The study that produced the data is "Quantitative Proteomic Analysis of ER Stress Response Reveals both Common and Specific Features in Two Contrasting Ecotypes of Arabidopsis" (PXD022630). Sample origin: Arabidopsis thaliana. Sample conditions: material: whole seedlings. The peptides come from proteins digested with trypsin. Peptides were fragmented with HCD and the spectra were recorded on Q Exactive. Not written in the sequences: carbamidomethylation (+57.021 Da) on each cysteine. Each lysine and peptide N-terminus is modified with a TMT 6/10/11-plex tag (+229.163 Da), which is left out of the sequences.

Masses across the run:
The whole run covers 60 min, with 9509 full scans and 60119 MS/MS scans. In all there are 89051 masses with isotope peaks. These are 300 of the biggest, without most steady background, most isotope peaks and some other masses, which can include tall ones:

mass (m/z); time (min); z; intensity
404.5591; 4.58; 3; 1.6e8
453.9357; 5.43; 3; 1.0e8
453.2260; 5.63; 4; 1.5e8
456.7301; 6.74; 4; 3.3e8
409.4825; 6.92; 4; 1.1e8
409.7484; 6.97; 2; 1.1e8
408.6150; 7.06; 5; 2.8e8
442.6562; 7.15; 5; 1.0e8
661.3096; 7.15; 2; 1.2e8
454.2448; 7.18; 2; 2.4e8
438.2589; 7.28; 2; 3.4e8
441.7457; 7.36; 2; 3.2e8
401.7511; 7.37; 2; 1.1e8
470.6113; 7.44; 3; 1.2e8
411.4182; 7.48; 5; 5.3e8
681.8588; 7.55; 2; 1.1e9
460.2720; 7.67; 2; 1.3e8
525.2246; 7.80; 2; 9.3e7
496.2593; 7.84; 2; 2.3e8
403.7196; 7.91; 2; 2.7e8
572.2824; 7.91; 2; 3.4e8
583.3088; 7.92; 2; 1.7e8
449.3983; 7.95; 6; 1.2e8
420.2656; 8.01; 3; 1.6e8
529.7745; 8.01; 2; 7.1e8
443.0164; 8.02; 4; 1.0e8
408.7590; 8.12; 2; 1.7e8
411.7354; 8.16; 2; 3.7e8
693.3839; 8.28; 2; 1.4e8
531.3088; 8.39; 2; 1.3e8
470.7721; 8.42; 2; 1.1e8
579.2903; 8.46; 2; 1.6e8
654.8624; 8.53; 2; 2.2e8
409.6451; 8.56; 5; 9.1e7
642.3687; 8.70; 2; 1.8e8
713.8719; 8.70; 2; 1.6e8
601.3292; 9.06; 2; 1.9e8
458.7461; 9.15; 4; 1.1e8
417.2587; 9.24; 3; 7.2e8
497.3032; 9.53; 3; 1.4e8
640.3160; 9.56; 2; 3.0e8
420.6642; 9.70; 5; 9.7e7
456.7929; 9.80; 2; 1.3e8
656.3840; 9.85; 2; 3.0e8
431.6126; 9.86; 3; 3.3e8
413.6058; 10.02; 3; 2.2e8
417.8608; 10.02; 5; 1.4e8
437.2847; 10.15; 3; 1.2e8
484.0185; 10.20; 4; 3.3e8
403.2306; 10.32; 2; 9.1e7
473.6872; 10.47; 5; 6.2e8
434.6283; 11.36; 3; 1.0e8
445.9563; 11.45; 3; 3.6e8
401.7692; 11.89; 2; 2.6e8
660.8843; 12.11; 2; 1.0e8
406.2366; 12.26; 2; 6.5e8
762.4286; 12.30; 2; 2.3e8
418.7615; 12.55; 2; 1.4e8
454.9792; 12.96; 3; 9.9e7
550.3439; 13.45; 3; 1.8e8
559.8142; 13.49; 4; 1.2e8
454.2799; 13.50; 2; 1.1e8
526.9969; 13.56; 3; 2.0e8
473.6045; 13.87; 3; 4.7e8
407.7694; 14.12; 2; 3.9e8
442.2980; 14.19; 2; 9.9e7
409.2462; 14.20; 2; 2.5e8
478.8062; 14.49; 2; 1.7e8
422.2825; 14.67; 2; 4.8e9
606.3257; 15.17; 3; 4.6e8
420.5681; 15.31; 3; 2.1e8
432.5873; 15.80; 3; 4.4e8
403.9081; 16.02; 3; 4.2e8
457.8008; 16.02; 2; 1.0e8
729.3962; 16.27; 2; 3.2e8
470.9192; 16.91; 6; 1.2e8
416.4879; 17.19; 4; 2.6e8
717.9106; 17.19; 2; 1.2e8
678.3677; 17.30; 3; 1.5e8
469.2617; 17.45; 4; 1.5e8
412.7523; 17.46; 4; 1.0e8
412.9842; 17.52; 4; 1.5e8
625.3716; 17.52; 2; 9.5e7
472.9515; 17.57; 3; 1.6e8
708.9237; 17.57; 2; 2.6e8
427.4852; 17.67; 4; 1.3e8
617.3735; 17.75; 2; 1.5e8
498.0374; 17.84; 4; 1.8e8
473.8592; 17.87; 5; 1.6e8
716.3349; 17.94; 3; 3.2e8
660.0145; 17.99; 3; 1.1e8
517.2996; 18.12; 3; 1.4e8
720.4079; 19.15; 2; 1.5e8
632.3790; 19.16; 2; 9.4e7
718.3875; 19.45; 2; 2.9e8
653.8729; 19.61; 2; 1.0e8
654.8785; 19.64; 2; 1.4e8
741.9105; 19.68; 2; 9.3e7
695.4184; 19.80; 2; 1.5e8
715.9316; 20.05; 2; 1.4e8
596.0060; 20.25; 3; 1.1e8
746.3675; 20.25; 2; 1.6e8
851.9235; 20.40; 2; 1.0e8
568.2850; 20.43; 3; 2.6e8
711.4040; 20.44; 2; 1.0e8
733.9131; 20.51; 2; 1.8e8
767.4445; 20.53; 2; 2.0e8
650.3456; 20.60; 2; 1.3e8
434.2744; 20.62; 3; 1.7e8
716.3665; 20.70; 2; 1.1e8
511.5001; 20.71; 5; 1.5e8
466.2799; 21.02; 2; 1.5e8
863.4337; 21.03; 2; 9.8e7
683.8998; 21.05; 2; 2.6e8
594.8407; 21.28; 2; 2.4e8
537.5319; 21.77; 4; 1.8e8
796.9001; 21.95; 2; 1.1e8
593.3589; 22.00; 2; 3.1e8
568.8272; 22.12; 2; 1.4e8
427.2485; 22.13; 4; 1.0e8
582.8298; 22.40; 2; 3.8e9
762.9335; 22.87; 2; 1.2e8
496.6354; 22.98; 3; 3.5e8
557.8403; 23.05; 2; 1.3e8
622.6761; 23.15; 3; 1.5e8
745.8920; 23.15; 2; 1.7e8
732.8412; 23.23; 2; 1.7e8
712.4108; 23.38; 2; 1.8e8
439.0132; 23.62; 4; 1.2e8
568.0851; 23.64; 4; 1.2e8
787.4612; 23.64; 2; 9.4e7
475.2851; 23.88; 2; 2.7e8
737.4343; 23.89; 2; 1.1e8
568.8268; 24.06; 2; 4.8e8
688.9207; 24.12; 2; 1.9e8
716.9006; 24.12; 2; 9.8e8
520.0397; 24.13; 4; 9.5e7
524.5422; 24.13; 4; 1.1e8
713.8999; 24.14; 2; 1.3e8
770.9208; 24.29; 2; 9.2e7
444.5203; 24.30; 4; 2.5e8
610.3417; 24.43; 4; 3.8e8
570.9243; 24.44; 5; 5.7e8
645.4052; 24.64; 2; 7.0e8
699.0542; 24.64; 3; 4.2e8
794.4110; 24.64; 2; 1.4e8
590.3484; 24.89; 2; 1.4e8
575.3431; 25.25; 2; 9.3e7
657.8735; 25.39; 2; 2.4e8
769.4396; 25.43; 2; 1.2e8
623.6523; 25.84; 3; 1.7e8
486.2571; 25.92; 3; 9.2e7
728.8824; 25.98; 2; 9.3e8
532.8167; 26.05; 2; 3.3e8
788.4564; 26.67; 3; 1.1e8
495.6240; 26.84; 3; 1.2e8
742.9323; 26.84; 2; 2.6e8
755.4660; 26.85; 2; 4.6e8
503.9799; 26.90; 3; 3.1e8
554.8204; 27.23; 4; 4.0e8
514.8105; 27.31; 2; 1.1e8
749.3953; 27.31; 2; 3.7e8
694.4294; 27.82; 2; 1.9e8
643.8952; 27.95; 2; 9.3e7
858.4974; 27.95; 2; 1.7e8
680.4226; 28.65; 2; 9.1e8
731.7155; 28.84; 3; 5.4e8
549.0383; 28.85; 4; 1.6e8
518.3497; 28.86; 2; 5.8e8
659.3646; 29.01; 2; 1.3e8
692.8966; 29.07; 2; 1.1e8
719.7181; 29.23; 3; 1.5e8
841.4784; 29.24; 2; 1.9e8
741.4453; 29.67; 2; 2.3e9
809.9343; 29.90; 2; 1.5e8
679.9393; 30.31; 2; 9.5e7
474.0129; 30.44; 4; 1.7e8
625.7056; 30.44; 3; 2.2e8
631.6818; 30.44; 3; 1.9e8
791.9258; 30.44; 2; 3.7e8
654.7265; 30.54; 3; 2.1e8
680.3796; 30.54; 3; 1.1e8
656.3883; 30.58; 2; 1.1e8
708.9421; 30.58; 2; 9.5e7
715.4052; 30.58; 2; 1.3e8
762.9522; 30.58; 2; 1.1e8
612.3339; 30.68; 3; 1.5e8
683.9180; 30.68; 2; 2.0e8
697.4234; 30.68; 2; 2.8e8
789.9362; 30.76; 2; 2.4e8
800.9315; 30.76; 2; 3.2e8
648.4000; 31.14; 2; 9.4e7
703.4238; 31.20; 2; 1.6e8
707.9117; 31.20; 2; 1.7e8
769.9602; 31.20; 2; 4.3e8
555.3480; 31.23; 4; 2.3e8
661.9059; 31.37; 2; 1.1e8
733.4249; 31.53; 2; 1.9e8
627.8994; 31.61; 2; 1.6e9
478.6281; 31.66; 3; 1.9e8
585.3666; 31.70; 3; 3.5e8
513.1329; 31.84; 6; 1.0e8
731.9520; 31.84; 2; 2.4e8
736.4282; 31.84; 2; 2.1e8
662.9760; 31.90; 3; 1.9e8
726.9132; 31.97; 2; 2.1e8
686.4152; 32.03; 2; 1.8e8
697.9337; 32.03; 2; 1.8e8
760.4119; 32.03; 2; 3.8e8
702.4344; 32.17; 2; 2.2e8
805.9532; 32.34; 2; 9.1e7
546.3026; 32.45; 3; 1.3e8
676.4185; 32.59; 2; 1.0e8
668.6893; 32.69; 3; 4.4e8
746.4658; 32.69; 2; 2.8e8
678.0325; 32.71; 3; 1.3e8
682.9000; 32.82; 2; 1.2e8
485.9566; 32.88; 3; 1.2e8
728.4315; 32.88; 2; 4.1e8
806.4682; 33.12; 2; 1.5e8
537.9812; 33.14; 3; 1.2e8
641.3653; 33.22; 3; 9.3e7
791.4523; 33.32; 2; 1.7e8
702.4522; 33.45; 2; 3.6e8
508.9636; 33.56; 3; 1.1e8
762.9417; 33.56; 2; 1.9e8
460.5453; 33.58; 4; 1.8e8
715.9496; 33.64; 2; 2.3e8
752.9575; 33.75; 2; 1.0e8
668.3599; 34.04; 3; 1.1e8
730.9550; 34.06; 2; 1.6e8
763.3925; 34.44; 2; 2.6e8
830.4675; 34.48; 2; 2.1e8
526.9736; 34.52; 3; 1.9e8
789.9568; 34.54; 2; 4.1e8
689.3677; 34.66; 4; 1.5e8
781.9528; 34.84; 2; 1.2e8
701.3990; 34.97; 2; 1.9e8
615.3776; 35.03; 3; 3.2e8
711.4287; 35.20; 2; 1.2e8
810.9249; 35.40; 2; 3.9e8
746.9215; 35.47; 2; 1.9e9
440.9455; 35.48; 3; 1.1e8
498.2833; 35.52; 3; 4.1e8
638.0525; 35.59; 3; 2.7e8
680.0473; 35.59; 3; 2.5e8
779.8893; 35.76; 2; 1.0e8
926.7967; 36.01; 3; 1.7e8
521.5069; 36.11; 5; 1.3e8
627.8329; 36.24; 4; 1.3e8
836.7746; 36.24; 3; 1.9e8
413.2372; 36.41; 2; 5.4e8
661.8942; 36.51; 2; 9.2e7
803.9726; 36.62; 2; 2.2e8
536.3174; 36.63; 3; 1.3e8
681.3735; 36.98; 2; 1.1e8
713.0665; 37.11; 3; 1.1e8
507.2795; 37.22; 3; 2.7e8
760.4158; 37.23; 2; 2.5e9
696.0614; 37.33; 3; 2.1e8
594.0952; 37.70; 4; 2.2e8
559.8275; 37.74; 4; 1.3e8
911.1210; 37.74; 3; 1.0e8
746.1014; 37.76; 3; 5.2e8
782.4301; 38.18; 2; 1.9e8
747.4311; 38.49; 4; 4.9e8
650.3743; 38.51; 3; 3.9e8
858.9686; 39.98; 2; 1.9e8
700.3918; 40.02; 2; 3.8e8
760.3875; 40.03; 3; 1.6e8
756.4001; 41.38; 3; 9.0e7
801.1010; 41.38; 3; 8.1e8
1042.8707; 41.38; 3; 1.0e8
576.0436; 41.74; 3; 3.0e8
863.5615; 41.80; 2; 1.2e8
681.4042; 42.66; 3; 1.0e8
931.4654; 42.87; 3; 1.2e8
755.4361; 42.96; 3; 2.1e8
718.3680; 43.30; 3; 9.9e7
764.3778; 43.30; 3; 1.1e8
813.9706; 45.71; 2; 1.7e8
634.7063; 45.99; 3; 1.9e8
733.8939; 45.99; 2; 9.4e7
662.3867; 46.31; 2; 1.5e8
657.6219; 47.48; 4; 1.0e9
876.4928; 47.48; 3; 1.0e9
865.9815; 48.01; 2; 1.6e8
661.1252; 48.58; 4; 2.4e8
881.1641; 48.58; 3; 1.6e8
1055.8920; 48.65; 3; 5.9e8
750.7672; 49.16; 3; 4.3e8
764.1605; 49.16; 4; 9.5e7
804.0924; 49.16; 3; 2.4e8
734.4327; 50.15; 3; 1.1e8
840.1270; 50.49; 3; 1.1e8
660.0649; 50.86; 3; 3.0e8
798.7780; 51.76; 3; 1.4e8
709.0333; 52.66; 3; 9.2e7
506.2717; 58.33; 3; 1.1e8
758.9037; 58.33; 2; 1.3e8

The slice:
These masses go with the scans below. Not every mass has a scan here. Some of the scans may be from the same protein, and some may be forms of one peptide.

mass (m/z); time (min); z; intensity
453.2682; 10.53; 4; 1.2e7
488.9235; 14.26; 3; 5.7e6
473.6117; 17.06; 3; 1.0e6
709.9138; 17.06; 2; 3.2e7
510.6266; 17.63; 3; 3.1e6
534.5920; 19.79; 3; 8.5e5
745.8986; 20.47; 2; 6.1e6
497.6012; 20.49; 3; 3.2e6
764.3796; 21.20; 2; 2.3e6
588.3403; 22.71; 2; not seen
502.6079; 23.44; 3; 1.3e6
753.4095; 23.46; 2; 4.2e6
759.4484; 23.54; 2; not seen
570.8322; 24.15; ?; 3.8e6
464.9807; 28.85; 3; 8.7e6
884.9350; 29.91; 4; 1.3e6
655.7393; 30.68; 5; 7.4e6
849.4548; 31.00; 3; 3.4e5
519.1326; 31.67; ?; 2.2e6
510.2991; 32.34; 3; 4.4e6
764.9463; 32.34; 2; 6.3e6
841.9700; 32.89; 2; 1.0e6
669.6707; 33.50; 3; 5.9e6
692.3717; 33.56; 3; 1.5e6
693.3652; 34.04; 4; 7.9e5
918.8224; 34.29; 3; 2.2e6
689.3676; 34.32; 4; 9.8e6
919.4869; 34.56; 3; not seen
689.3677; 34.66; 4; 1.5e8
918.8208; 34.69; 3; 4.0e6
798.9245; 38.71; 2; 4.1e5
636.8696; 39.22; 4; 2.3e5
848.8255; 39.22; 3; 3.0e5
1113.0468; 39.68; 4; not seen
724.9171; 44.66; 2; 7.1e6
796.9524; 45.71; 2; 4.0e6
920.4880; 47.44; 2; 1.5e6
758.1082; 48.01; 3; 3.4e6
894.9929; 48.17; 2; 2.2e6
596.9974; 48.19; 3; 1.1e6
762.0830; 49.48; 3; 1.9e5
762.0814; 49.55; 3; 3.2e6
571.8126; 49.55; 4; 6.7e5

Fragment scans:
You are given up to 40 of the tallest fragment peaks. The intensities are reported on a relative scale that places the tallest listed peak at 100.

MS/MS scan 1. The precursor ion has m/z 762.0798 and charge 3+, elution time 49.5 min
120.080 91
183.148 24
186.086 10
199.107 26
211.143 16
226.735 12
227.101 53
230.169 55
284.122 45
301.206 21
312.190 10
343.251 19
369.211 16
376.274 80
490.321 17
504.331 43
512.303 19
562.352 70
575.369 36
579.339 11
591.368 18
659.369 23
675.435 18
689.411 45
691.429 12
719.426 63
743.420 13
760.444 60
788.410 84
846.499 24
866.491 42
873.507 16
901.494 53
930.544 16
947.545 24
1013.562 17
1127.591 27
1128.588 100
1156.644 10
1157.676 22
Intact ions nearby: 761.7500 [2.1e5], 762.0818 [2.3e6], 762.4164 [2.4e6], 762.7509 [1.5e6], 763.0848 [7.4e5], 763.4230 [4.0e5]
Top hit: IFTQFFDPEGIANAQK, 99%
Protein: hypothetical protein (AT9943_LOCUS2847, A0A7G2DZ50)
Peak labels:
imm F 120.080
int. AN 186.086
int. PE-CO 199.107
int. PE 227.101
whole tag 230.169
int. PEG 284.122
b1 343.251
y1 376.274
b2 490.321
y2 504.331
y3 575.369
b3 591.368
y4 689.411
a4 691.429
b4 719.426
y5-NH3 743.420
y5 760.444
b5 866.491
y7 930.544
b6 1013.562
b7 1128.588
y9 1156.644
Likely also present: APNFELPEPLTGNLWK/3 at m/z 762.10, with b3 512.303, y2 562.352, b4 659.369, y3 675.435, b5 788.410, y5 846.499, b6 901.494, y6 947.545, b8 1127.591, y8 1157.676

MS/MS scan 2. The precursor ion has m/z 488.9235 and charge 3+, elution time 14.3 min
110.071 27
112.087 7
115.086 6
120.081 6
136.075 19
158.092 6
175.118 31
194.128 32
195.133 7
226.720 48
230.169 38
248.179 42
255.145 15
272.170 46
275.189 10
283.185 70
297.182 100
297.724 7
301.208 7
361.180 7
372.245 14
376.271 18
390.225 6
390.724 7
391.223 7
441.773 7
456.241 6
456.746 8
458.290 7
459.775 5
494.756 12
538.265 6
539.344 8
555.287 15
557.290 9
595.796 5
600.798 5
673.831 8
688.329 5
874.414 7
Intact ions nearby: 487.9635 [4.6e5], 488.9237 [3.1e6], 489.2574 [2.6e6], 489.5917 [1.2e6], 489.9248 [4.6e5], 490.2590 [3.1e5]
Top hit: no confident match

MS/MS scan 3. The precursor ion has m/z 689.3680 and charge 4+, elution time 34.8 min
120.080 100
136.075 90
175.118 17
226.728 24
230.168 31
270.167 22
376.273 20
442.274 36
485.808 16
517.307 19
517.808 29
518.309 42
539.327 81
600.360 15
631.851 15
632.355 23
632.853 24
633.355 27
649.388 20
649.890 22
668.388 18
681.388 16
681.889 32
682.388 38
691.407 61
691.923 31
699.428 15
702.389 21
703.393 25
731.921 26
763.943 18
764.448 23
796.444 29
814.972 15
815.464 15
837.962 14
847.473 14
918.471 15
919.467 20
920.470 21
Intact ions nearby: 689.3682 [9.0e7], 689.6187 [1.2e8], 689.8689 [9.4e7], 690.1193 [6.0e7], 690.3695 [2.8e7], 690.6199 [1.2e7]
Top hit: M[Oxidation]TPTKPMVVETFSEYPPLGR, 85%
Protein: Elongation factor 1-alpha 1 (A1, P0DH99)
Peak labels:
imm F 120.080
imm Y 136.075
y1 175.118
whole tag 230.168
y5++ 270.167
y4 442.274
b5++ 517.307
y5 539.327
y6 702.389
y8 918.471

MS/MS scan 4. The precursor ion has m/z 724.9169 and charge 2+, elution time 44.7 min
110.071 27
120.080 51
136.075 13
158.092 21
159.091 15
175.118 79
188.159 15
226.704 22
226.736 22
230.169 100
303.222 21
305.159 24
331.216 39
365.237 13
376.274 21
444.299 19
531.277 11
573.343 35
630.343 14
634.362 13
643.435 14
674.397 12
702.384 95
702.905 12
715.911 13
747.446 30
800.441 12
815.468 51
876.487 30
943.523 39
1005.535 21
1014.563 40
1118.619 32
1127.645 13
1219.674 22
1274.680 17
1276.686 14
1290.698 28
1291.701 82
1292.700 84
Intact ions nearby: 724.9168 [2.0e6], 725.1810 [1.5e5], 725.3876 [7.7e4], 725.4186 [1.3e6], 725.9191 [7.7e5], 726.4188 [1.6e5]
Top hit: TLEEIQALFR, 99%
Protein: Sugar transporter ERD6-like 4 (At1g19450, Q93YP9)
Peak labels:
imm F 120.080
y1-NH3 158.092
y1 175.118
whole tag 230.169
a1 303.222
y2-NH3 305.159
b1 331.216
b2 444.299
b3 573.343
y5 634.362
a4 674.397
b4 702.384
prec-H2O++ 715.911
y6 747.446
b5 815.468
y7 876.487
b6 943.523
y8 1005.535
b7 1014.563
y9 1118.619
b8 1127.645

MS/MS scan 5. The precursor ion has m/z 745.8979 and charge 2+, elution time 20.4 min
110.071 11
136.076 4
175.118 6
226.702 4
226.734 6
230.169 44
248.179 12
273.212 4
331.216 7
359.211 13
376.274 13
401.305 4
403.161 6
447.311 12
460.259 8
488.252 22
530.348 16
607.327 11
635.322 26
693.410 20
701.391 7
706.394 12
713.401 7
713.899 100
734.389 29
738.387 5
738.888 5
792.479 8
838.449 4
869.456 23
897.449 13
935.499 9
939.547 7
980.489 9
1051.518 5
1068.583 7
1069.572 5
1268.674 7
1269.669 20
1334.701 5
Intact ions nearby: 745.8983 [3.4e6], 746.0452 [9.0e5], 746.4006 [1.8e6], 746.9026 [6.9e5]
Top hit: EEFVYM[Oxidation]AK, 99%
Protein: 14-3-3-like protein GF14 omega (GRF2, Q01525)
Peak labels:
imm Y 136.076
whole tag 230.169
a1 331.216
b1 359.211
y1 376.274
y2 447.311
a2 460.259
b2 488.252
y3-CH4SO 530.348
a3 607.327
b3 635.322
y4-CH4SO 693.410
a4 706.394
prec-CH4SO++ 713.899
b4 734.389
y5-CH4SO 792.479
a5 869.456
b5 897.449
y6-CH4SO 939.547
b6-CH4SO 980.489
b7-CH4SO 1051.518
y7-CH4SO 1068.583
y7-CH4SO M+1 1069.572

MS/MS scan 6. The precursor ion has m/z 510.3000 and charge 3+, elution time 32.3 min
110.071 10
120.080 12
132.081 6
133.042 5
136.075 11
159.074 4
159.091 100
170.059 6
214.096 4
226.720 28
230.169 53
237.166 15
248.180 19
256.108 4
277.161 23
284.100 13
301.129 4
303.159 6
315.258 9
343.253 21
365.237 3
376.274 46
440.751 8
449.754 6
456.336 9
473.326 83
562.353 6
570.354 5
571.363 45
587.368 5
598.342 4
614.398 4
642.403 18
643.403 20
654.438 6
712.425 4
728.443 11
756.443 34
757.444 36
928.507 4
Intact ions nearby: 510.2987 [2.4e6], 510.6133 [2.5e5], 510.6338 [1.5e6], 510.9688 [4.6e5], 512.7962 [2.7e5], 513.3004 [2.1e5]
Top hit: LLDANWNPK, 99%
Protein: Protein argonaute 4 (AGO4, Q9ZVD5)
Peak labels:
imm W 159.091
whole tag 230.169
y2++ 237.166
int. NW 301.129
a1 315.258
b1 343.253
y1 376.274
b2 456.336
y2 473.326
b3 571.363
y3 587.368
a4 614.398
b4 642.403
a5 728.443
b5 756.443

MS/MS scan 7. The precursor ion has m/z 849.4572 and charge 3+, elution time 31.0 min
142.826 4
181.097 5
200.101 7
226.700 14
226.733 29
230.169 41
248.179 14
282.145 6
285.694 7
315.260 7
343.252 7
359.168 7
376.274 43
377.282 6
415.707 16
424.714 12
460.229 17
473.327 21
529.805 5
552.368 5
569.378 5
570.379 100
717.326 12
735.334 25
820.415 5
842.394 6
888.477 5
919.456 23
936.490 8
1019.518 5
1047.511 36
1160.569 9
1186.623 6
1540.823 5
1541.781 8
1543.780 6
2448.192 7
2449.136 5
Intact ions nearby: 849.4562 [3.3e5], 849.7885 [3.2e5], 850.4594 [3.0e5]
Top hit: DDSSTLAQIVTPTTTTDPPK, 90%
Protein: F18B13.11 protein (F19K16.1, Q9S7T4)
Peak labels:
int. AQ 200.101
whole tag 230.169
y3++ 285.694
y1 376.274
y1 M+1 377.282
y2 473.327
y3-H2O 552.368
y3 570.379
b5-H2O 717.326
b5 735.334
b7 919.456
a8 1019.518
b8 1047.511
b13-NH3 1541.781

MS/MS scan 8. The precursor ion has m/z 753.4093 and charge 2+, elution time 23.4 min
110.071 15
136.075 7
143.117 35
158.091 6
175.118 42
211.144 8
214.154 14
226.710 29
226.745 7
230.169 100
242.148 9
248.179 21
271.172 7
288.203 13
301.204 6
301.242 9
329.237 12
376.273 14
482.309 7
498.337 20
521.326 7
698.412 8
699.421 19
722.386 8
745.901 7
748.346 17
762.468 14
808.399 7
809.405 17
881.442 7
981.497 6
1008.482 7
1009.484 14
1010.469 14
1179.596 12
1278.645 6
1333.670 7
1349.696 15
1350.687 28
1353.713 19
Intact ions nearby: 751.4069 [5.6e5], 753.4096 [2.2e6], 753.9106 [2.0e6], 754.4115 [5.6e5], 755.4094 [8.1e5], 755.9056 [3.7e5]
Top hit: VSNYDAEPLLR, 99%
Protein: Protein argonaute 4 (AGO4, Q9ZVD5)
Peak labels:
imm Y 136.075
y1-NH3 158.091
y1 175.118
whole tag 230.169
y2-NH3 271.172
y2 288.203
a1 301.242
b1 329.237
y4 498.337
y6 698.412
b5 808.399
b7 1008.482

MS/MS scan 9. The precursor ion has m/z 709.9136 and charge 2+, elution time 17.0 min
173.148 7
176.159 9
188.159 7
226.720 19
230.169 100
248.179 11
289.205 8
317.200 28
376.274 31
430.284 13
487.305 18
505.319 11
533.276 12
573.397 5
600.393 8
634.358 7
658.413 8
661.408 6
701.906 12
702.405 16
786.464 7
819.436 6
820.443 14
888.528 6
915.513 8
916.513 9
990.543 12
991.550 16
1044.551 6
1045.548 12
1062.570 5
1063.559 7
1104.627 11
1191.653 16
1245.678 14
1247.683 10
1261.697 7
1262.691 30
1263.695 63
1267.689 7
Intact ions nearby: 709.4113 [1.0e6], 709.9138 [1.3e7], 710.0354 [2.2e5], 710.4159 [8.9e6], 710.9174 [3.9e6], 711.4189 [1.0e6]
Top hit: SLGLGQEEK, 99%
Protein: hypothetical protein (AT9943_LOCUS2847, A0A7G2DZ50)
Peak labels:
whole tag 230.169
a1 289.205
b1 317.200
y1 376.274
b2 430.284
b3 487.305
y2 505.319
b4 600.393
y3 634.358
y5 819.436

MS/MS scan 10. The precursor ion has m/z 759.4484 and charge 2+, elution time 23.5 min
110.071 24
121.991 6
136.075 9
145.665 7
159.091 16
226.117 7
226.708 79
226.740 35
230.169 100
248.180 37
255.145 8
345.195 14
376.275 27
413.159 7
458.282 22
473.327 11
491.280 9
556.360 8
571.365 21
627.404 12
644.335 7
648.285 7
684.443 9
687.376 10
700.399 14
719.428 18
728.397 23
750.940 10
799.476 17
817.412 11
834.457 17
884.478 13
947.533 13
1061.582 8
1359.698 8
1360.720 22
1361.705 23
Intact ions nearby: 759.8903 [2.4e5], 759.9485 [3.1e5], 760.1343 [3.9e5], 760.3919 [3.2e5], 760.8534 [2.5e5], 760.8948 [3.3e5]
Top hit: DLLIDNQTK, 99%
Protein: F18B13.11 protein (F19K16.1, Q9S7T4)
Peak labels:
whole tag 230.169
b1 345.195
y1 376.275
b2 458.282
b3 571.365
b4 684.443
y4 719.428
prec-NH3++ 750.940
b5 799.476
y5 834.457
y6 947.533

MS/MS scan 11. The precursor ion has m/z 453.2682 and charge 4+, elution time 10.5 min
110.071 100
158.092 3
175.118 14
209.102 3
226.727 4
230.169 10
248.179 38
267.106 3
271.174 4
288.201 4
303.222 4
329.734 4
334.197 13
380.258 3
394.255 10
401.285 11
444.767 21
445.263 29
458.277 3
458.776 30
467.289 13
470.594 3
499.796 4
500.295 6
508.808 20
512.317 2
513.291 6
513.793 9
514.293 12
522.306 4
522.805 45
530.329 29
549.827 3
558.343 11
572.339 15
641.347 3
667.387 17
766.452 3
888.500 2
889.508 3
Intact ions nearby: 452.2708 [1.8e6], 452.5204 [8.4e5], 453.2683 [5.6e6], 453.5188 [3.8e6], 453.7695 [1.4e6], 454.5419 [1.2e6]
Top hit: AKEEQVHELIR, 99%
Protein: Uncharacterized protein At3g21300 (At3g21300, Q8RXV6)
Peak labels:
imm H 110.071
y1-NH3 158.092
y1 175.118
whole tag 230.169
int. HE 267.106
y2-NH3 271.174
y2 288.201
b2++ 329.734
y5++ 334.197
b3++ 394.255
y3 401.285
b4++ 458.776
b8+++ 470.594
y4-H2O 512.317
b5-NH3++ 514.293
b5++ 522.805
y4 530.329
b6++ 572.339
y5 667.387
y6 766.452

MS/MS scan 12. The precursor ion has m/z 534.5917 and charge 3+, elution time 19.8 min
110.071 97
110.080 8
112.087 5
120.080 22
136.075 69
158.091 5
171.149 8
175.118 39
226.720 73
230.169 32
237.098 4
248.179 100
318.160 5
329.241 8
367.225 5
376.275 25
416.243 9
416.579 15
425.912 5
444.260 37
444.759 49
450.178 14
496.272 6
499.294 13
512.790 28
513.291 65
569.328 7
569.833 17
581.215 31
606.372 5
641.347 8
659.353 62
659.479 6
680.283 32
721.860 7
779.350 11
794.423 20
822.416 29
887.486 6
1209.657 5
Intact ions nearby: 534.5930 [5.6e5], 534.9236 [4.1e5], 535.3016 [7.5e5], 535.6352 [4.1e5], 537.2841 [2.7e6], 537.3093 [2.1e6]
Top hit: VDGTGYVVMCDR with an M+1 precursor, 99%
Protein: Uncharacterized protein At3g21300 (At3g21300, Q8RXV6)
Peak labels:
imm R-NH3 112.087
imm Y 136.075
y1-NH3 158.091
y1 175.118
whole tag 230.169
b1 329.241
b2 444.260
y3 450.178
y4 581.215
b5-H2O 641.347
b5 659.353
y5 680.283
y6 779.350
a6 794.423
b6 822.416

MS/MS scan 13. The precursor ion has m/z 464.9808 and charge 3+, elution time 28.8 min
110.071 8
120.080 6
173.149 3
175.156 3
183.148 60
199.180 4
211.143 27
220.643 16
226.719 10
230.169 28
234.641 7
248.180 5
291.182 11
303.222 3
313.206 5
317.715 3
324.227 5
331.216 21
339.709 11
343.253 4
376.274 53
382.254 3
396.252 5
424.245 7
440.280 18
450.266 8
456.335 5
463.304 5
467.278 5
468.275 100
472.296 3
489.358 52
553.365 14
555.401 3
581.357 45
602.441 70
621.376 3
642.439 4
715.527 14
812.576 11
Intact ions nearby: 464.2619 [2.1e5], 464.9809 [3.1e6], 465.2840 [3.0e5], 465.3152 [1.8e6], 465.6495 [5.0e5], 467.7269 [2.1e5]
Top hit: THIPILLK, 99%
Protein: Alcohol dehydrogenase-like 7 (At5g42250, Q9FH04)
Peak labels:
imm H 110.071
int. IP-CO 183.148
int. IP 211.143
whole tag 230.169
b2++ 234.641
b3++ 291.182
a1 303.222
int. IPI 324.227
b1 331.216
b4++ 339.709
y1 376.274
b5++ 396.252
a2 440.280
b2-H2O 450.266
b2 468.275
y2 489.358
a3 553.365
b3 581.357
y3 602.441
y4 715.527
y5 812.576

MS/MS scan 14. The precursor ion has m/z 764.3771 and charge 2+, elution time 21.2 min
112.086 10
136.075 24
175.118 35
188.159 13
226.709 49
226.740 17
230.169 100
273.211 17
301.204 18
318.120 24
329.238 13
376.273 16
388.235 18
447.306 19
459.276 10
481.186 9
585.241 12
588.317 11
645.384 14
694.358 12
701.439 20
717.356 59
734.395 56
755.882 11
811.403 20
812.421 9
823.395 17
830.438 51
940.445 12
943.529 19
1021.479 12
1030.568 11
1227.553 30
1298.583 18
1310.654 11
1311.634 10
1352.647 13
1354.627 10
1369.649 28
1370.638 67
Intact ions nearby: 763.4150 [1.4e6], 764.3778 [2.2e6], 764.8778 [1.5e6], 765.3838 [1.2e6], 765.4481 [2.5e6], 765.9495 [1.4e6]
Top hit: ASAEELISYCR, 90%
Protein: Butanoate--CoA ligase AAE1 (AAE1, F4HUK6)
Peak labels:
imm R-NH3 112.086
imm Y 136.075
y1 175.118
whole tag 230.169
a1 273.211
b1 301.204
y2-NH3 318.120
b2 388.235
b3 459.276
y3-NH3 481.186
y4 585.241
b4 588.317
b5 717.356
prec-NH3++ 755.882
y6 811.403
b6-H2O 812.421
b6 830.438
y7 940.445
b7 943.529
b8 1030.568
y10 1227.553

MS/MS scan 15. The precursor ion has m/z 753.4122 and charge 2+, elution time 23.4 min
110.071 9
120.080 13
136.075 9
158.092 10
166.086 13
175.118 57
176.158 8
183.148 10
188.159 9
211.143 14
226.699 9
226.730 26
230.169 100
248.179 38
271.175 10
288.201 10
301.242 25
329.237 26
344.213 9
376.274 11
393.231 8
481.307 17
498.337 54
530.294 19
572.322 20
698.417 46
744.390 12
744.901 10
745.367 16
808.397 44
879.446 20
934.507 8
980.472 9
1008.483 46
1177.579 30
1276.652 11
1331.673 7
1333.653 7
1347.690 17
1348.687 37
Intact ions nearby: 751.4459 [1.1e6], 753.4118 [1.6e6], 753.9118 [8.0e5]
Same precursor as scan 8 and at about the same time. Recurring here: that scan's b1, b5, b7, y1, y2, y4 and y6.
Top hit: VSNYDAEPLLR, 99%
Protein: Protein argonaute 4 (AGO4, Q9ZVD5)
Peak labels:
imm Y 136.075
y1-NH3 158.092
y1 175.118
int. PL-CO 183.148
int. PL 211.143
whole tag 230.169
y2-NH3 271.175
y2 288.201
a1 301.242
b1 329.237
y4-NH3 481.307
y4 498.337
y6 698.417
prec-NH3++ 744.901
b5 808.397
b6 879.446
a7 980.472
b7 1008.483
y10 1177.579

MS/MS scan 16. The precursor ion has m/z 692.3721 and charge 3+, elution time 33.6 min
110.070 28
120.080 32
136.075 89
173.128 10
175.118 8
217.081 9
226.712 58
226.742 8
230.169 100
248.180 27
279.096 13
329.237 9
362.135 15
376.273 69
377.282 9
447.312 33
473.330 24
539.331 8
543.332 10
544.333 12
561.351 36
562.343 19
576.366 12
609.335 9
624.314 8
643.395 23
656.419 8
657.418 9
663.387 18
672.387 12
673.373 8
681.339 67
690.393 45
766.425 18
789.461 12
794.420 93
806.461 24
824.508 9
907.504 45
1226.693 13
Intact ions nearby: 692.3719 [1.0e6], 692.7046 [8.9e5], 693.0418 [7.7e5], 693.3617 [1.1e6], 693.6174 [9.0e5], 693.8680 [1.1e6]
Top hit: SSGYGLIYDTVENAK, 99%
Protein: Small ribosomal subunit protein eS24y (RPS24B, Q8LC83)
Peak labels:
imm Y 136.075
int. DT 217.081
whole tag 230.169
int. YD 279.096
y1 376.273
y1 M+1 377.282
y2 447.312
y3 561.351
b4 624.314
y4-H2O 672.387
y4-NH3 673.373
b5 681.339
y4 690.393
a6 766.425
y5 789.461
b6 794.420
b7 907.504

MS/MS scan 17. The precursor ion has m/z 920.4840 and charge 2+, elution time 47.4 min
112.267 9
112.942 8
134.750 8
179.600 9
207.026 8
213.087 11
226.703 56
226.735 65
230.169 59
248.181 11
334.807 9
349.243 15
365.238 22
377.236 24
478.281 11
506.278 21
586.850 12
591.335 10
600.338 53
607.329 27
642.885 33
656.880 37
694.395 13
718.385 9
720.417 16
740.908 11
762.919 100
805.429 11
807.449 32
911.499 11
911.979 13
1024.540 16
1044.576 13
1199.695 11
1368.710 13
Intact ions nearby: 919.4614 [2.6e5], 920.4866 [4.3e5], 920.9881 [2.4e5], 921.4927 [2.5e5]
Top hit: no peptide assigned

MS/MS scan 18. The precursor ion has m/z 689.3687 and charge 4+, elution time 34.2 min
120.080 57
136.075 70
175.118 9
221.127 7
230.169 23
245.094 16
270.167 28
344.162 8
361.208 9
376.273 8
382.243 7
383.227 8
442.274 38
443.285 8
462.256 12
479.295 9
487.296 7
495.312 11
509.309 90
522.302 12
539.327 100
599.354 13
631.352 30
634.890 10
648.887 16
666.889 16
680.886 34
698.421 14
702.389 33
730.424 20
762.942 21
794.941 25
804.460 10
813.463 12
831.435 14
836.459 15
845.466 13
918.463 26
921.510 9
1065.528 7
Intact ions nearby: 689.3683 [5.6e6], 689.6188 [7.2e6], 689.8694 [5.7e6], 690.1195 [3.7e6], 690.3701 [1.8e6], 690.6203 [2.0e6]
Same precursor as scan 3. A modification may sit on another residue here, which would move the fragments between the two sites. Recurring here: scan 3's y1, y4, y5, y5++, y6 and y8.
Top hit: MTPTKPM[Oxidation]VVETFSEYPPLGR, 99%
Protein: Elongation factor 1-alpha 1 (A1, P0DH99)
Peak labels:
imm F 120.080
imm Y 136.075
y1 175.118
whole tag 230.169
int. PM[Oxidation] 245.094
y5++ 270.167
int. PM[Oxidation]V 344.162
b1 361.208
y4 442.274
y4 M+1 443.285
b2 462.256
b5++ 509.309
y5-NH3 522.302
y5 539.327
b7++ 631.352
b8++ 680.886
y6 702.389
b9++ 730.424
b10++ 794.941
y7 831.435
b11-H2O++ 836.459
b11++ 845.466
y8 918.463
y9 1065.528

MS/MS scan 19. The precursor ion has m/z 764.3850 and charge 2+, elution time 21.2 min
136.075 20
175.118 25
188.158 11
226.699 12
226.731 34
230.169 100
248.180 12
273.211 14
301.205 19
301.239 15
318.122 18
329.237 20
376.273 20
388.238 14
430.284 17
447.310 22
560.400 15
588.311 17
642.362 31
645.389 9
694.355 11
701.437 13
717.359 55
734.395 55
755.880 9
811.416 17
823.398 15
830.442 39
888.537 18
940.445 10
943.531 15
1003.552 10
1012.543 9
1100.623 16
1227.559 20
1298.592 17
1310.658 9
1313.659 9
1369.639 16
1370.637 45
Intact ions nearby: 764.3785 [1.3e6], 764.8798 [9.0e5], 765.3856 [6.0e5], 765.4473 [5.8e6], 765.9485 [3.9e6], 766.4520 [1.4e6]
The same precursor as scan 14 and at about the same time. Recurring here: that scan's b4, b5, b6, b7, y1, y6, y7 and y10.
Top hit: ASAEELISYCR, 99%
Protein: Butanoate--CoA ligase AAE1 (AAE1, F4HUK6)
Peak labels:
imm Y 136.075
y1 175.118
whole tag 230.169
a1 273.211
b1 301.205
y2-NH3 318.122
b2 388.238
b4 588.311
b5 717.359
prec-NH3++ 755.880
y6 811.416
b6 830.442
y7 940.445
b7 943.531
b8-H2O 1012.543
y10 1227.559

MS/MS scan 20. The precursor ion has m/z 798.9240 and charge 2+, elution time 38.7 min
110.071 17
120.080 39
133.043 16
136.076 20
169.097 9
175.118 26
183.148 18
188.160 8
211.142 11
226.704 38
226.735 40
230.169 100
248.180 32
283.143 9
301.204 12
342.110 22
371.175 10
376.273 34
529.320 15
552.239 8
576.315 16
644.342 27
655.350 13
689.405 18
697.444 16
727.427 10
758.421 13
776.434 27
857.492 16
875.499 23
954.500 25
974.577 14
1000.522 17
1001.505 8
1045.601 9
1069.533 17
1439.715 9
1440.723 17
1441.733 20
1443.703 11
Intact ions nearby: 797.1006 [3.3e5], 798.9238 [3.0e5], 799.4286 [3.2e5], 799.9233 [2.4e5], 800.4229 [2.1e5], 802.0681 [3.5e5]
Top hit: STSAISVVAPICY, 99%
Protein: Protein argonaute 4 (AGO4, Q9ZVD5)
Peak labels:
imm C(cam) 133.043
imm Y 136.076
whole tag 230.169
y2 342.110
int. PIC 371.175
y4 552.239
b4 576.315
b5 689.405
b6-H2O 758.421
b6 776.434
b7-H2O 857.492
b7 875.499
b8 974.577
b9 1045.601

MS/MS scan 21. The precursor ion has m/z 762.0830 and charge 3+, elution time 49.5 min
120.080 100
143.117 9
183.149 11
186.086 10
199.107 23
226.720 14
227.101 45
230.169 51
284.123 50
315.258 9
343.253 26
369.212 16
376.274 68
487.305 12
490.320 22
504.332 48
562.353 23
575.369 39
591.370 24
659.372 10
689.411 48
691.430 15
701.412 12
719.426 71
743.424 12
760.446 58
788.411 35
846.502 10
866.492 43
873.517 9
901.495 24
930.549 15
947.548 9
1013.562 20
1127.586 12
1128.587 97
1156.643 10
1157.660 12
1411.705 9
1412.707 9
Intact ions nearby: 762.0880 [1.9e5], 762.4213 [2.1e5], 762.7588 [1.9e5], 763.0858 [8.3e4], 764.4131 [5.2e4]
The same precursor as scan 1 and at about the same time. Recurring here: scan 1's b7, y1, y2, y3, y4, y5, y7 and y9.
Top hit: IFTQFFDPEGIANAQK, 99%
Protein: hypothetical protein (AT9943_LOCUS2847, A0A7G2DZ50)
Peak labels:
imm F 120.080
int. AN 186.086
int. PE-CO 199.107
int. PE 227.101
whole tag 230.169
int. PEG 284.123
a1 315.258
b1 343.253
y1 376.274
y2-NH3 487.305
b2 490.320
y2 504.332
y3 575.369
b3 591.370
y4 689.411
a4 691.430
b4-H2O 701.412
b4 719.426
y5-NH3 743.424
y5 760.446
b5 866.492
y7 930.549
b6 1013.562
b7 1128.587
y9 1156.643
y9 M+1 1157.660
b10 1411.705
b10 M+1 1412.707
Likely also present: APNFELPEPLTGNLWK/3 at m/z 762.10, with y2 562.353, b4 659.372, b5 788.411, y5 846.502, b6 901.495, y6 947.548, b8 1127.586

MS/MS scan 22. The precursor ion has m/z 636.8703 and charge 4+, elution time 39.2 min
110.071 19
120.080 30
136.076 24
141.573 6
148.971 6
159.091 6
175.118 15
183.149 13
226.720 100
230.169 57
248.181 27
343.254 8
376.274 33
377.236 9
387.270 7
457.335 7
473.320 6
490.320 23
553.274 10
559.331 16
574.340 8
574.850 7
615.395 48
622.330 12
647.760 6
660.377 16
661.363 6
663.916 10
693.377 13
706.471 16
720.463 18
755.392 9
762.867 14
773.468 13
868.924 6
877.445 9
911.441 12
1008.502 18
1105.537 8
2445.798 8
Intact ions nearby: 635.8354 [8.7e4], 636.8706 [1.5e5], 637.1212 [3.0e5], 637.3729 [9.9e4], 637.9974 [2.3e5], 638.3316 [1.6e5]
Top hit: TIDTLVKPLPPSMAFNVSR, 98%
Protein: hypothetical protein (AT9943_LOCUS2847, A0A7G2DZ50)
Peak labels:
imm F 120.080
y1 175.118
whole tag 230.169
y10++ 553.274
b3 559.331
b7++ 615.395
y5 622.330
b4 660.377
b8++ 663.916
y6 693.377
b9++ 720.463
b5 773.468
y8 911.441
y9 1008.502
y10 1105.537

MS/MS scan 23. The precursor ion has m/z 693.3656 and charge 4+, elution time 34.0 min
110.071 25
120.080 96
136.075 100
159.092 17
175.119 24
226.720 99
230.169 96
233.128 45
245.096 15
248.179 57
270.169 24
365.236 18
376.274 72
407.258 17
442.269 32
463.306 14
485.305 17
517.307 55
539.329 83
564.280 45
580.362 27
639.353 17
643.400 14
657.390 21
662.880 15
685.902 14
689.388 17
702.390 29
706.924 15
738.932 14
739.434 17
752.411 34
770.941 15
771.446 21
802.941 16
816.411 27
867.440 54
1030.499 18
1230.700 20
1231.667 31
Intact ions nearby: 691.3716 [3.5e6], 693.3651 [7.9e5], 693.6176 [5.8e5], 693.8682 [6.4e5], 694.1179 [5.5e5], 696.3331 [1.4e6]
Compared with scan 18, the neutral mass is about 15.99 Da heavier. Recurring here: scan 18's y1, y4, y5, y5++ and y6. Shifted by that mass, divided by the ion's charge: that scan's b5++ to 517.307, b7++ to 639.353, b10++ to 802.941.
Top hit: M[Oxidation]TPTKPM[Oxidation]VVETFSEYPPLGR, 90%
Protein: Elongation factor 1-alpha 1 (A1, P0DH99)
Peak labels:
imm F 120.080
imm Y 136.075
y1 175.119
whole tag 230.169
y5++ 270.169
y4 442.269
b5++ 517.307
y5 539.329
b7++ 639.353
y6 702.390
b10++ 802.941

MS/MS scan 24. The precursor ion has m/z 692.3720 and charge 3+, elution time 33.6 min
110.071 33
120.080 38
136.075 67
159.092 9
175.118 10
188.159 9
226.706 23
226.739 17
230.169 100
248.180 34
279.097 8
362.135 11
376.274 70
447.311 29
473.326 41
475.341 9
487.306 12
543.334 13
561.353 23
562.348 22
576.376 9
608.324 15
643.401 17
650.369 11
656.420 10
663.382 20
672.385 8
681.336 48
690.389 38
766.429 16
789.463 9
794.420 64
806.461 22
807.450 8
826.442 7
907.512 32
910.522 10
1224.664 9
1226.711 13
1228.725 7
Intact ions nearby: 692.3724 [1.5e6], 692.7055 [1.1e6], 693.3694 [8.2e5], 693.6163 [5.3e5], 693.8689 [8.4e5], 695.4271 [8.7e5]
The same precursor as scan 16 and at about the same time. The peaks in common include scan 16's b5, b6, b7, y1, y2, y3, y4 and y5.
Top hit: SSGYGLIYDTVENAK, 99%
Protein: Small ribosomal subunit protein eS24y (RPS24B, Q8LC83)
Peak labels:
imm Y 136.075
whole tag 230.169
int. YD 279.097
y1 376.274
y2 447.311
y3-H2O 543.334
y3 561.353
y4-H2O 672.385
b5 681.336
y4 690.389
a6 766.429
y5 789.463
b6 794.420
b7 907.512

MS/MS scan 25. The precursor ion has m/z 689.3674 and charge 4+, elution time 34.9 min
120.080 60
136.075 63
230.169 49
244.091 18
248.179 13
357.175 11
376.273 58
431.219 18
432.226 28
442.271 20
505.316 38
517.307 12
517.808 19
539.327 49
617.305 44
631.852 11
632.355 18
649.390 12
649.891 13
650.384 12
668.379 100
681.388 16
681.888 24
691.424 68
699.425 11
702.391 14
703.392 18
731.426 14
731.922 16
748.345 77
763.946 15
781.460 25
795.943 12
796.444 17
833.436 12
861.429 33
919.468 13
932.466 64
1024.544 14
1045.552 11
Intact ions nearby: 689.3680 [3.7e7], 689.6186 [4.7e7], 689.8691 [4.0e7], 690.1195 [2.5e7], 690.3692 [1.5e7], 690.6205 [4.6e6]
The same precursor as scan 3 and at about the same time. The peaks in common include scan 3's b5++, y4, y5 and y6.
Top hit: M[Oxidation]TPTKPMVVETFSEYPPLGR, 60%
Protein: Elongation factor 1-alpha 1 (A1, P0DH99), if the peptide is right
Peak labels:
imm F 120.080
imm Y 136.075
whole tag 230.169
y4 442.271
b5++ 517.307
y5 539.327
y6 702.391
y15++ 861.429

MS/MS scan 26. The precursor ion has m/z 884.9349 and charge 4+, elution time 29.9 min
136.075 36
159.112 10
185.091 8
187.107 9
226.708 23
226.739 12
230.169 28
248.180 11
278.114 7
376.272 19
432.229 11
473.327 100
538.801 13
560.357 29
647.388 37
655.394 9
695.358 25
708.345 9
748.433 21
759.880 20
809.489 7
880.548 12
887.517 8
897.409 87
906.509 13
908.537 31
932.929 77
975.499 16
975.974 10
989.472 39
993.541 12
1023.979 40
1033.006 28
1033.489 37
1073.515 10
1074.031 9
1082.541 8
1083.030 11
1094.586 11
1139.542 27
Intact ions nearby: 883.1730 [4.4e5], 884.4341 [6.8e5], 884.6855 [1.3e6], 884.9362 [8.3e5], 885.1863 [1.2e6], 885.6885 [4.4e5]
Top hit: SDFEVIRPTDECDAISVNYTSGTTSSPK with an M+2 precursor, 98%
Protein: Butanoate--CoA ligase AAE1 (AAE1, F4HUK6)
Peak labels:
imm Y 136.075
int. SV-CO 159.112
int. SP 185.091
int. SV 187.107
whole tag 230.169
int. NY 278.114
y1 376.272
b2 432.229
y2 473.327
b7++ 538.801
y3 560.357
y4 647.388
b10++ 695.358
b4 708.345
y5 748.433
b11++ 759.880
b13++ 897.409
y7 906.509
b14++ 932.929
b15++ 989.472
y8 993.541
b16-H2O++ 1023.979
b16++ 1033.006
y18++ 1073.515
y18++ M+1 1074.031
b17++ 1082.541
b17++ M+1 1083.030
y9 1094.586
b18++ 1139.542

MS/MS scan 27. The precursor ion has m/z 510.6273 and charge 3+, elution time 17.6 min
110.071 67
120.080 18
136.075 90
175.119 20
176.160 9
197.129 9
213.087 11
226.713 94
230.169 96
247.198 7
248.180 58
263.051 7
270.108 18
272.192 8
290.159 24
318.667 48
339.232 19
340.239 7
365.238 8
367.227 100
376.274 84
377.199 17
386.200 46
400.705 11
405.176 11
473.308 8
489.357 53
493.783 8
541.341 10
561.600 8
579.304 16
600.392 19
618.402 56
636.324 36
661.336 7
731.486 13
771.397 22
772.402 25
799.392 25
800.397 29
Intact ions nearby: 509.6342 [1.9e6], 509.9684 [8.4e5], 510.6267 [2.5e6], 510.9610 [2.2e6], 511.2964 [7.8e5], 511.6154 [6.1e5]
Top hit: HPDGYIELK, 99%
Protein: Butanoate--CoA ligase AAE1 (AAE1, F4HUK6)
Peak labels:
imm H 110.071
imm Y 136.075
int. PD 213.087
whole tag 230.169
int. PDG 270.108
b3++ 290.159
b4++ 318.667
a1 339.232
a1 M+1 340.239
b1 367.227
y1 376.274
y2 489.357
b3 579.304
y3-H2O 600.392
y3 618.402
b4 636.324
y4 731.486
a5 771.397
b5 799.392

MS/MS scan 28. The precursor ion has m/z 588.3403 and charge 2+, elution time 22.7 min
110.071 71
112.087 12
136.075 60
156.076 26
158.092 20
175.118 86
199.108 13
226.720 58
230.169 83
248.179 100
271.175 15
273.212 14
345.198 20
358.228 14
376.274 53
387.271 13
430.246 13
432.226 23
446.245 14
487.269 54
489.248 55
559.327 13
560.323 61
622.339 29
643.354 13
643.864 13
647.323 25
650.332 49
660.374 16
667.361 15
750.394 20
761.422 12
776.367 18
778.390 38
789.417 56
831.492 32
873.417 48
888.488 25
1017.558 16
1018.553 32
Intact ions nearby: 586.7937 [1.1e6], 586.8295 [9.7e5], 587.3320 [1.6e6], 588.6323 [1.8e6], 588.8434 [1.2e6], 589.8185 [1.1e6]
Top hit: DTITEVLR, 99%
Protein: Uncharacterized protein At3g21300 (At3g21300, Q8RXV6)
Peak labels:
imm R-NH3 112.087
y1-NH3 158.092
y1 175.118
whole tag 230.169
y2-NH3 271.175
b1 345.198
y3 387.271
b2 446.245
b3 559.327
b4 660.374
a5 761.422
b5 789.417
y7 831.492
b6 888.488

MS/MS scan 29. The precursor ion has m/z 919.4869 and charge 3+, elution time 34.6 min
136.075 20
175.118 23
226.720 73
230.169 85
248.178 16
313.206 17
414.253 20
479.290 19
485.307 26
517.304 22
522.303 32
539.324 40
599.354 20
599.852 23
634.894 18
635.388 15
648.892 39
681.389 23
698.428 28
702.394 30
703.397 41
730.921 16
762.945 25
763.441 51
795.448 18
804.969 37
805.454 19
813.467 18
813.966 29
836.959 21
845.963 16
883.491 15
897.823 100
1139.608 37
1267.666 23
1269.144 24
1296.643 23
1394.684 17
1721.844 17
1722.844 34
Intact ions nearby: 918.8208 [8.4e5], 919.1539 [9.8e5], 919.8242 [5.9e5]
Top hit: M[Oxidation]TPTKPMVVETFSEYPPLGR with an M+2 precursor, 90%
Protein: Elongation factor 1-alpha 1 (A1, P0DH99)
Peak labels:
imm Y 136.075
y1 175.118
whole tag 230.169
b2-CH4SO 414.253
b5++ 517.304
y5-NH3 522.303
y5 539.324
y6 702.394
y6 M+1 703.397
b11-NH3++ 836.959
y12 1394.684
y15 1721.844
y15 M+1 1722.844

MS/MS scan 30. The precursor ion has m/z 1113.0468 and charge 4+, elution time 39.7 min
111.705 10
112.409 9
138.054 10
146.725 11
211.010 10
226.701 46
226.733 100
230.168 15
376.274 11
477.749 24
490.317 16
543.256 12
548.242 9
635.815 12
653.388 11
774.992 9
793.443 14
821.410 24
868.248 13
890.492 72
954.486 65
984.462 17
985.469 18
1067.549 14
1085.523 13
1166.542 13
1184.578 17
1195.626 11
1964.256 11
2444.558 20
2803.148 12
Top hit: no confident match

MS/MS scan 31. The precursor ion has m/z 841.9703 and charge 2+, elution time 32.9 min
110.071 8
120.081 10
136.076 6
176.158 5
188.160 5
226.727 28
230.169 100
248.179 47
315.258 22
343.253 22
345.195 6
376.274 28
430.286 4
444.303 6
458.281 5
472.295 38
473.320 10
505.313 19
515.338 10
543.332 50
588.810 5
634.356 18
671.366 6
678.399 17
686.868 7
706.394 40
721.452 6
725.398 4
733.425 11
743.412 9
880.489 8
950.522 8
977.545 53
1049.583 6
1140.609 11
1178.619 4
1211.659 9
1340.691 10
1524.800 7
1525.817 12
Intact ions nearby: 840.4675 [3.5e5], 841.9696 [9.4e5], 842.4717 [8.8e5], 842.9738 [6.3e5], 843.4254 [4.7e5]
Top hit: IEAYPFVEEK, 99%
Protein: Probable glycosyltransferase STELLO1 (STL1, O22943)
Peak labels:
imm F 120.081
imm Y 136.076
whole tag 230.169
a1 315.258
b1 343.253
y1 376.274
a2 444.303
b2 472.295
y2 505.313
a3 515.338
b3 543.332
y3 634.356
a4 678.399
b4 706.394
y4 733.425
y5 880.489
b6 950.522
y6 977.545
b7 1049.583
y7 1140.609
b8 1178.619
y9 1340.691

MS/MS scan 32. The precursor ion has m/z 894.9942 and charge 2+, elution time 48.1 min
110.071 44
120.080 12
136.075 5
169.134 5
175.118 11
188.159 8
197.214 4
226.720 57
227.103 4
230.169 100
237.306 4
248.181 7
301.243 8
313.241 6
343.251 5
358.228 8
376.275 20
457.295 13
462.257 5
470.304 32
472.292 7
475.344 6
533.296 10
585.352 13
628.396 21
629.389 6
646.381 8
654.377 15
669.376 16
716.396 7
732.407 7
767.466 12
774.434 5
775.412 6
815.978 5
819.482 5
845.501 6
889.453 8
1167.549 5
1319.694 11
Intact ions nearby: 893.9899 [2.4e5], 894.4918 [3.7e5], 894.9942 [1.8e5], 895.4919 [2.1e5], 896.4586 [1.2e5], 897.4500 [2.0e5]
Top hit: VQQMVELFDPVVR, 98%
Protein: At1g50450/F11F12_20 (At1g50450, Q94BZ0)
Peak labels:
imm F 120.080
y1 175.118
whole tag 230.169
a1 301.243
b2 457.295
y4 470.304
b3 585.352
b4 716.396
y6 732.407
y7 845.501
b9 1319.694

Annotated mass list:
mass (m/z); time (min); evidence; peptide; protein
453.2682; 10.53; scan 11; AKEEQVHELIR; Uncharacterized protein At3g21300 (Q8RXV6)
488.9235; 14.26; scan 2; unknown; -
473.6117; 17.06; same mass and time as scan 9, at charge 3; SLGLGQEEK; hypothetical protein (A0A7G2DZ50)
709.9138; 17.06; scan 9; SLGLGQEEK; hypothetical protein (A0A7G2DZ50)
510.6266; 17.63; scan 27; HPDGYIELK; AAE1
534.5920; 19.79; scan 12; VDGTGYVVMCDR with an M+1 precursor; Uncharacterized protein At3g21300 (Q8RXV6)
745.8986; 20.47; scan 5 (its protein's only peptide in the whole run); EEFVYM[Oxidation]AK; GRF2 (rests on one peptide)
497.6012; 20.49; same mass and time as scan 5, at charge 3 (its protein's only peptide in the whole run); EEFVYM[Oxidation]AK; GRF2 (rests on one peptide)
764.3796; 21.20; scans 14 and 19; ASAEELISYCR; AAE1
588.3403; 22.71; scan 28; DTITEVLR; Uncharacterized protein At3g21300 (Q8RXV6)
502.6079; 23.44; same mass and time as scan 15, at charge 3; VSNYDAEPLLR; AGO4
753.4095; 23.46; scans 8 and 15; VSNYDAEPLLR; AGO4
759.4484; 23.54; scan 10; DLLIDNQTK; F19K16.1
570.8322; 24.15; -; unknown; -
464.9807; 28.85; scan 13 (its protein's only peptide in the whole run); THIPILLK; At5g42250 (rests on one peptide)
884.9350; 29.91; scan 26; SDFEVIRPTDECDAISVNYTSGTTSSPK with an M+2 precursor; AAE1
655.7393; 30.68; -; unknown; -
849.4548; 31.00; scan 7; DDSSTLAQIVTPTTTTDPPK; F19K16.1
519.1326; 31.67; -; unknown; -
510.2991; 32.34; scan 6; LLDANWNPK; AGO4
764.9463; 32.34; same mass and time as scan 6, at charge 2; LLDANWNPK; AGO4
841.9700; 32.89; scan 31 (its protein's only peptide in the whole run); IEAYPFVEEK; STL1 (rests on one peptide)
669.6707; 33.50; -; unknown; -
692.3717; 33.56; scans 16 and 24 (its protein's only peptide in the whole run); SSGYGLIYDTVENAK; RPS24B (rests on one peptide)
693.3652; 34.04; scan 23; M[Oxidation]TPTKPM[Oxidation]VVETFSEYPPLGR; A1
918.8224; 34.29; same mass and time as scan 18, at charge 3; MTPTKPM[Oxidation]VVETFSEYPPLGR; A1
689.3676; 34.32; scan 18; MTPTKPM[Oxidation]VVETFSEYPPLGR; A1
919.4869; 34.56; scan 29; M[Oxidation]TPTKPMVVETFSEYPPLGR with an M+2 precursor; A1
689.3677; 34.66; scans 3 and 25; M[Oxidation]TPTKPMVVETFSEYPPLGR; A1
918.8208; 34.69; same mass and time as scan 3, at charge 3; M[Oxidation]TPTKPMVVETFSEYPPLGR; A1
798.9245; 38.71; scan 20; STSAISVVAPICY; AGO4
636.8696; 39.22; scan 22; TIDTLVKPLPPSMAFNVSR; hypothetical protein (A0A7G2DZ50)
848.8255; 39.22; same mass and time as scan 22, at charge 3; TIDTLVKPLPPSMAFNVSR; hypothetical protein (A0A7G2DZ50)
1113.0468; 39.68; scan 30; unknown; -
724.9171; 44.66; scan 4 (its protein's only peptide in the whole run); TLEEIQALFR; At1g19450 (rests on one peptide)
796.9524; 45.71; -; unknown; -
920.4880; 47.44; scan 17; unknown; -
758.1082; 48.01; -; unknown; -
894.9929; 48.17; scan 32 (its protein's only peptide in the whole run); VQQMVELFDPVVR; At1g50450/F11F12_20 (Q94BZ0) (rests on one peptide)
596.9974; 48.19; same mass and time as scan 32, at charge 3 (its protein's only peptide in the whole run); VQQMVELFDPVVR; At1g50450/F11F12_20 (Q94BZ0) (rests on one peptide)
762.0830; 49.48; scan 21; IFTQFFDPEGIANAQK; hypothetical protein (A0A7G2DZ50)
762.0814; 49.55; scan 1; IFTQFFDPEGIANAQK; hypothetical protein (A0A7G2DZ50)
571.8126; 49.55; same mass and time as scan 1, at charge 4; IFTQFFDPEGIANAQK; hypothetical protein (A0A7G2DZ50)

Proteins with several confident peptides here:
- Scans 1, 9, 21 and 22: 3 peptides of hypothetical protein (AT9943_LOCUS2847, A0A7G2DZ50). These scans cover residues 83-101 and 109-133 of its 481 residues.
- Scans 6, 8, 15 and 20: 3 peptides of Protein argonaute 4 (AGO4, Q9ZVD5). These scans cover residues 445-455, 766-774 and 860-872 of its 924 residues.
- Scans 7 and 10: 2 peptides of F18B13.11 protein (F19K16.1, Q9S7T4). These scans cover residues 100-119 and 364-372 of its 1076 residues.
- Scans 11, 12 and 28: 3 peptides of Uncharacterized protein At3g21300 (At3g21300, Q8RXV6). These scans cover residues 100-111, 171-181 and 366-373 of its 564 residues.
- Scans 14, 19, 26 and 27: 3 peptides of Butanoate--CoA ligase AAE1 (AAE1, F4HUK6). These scans cover residues 176-203, 432-440 and 498-508 of its 556 residues.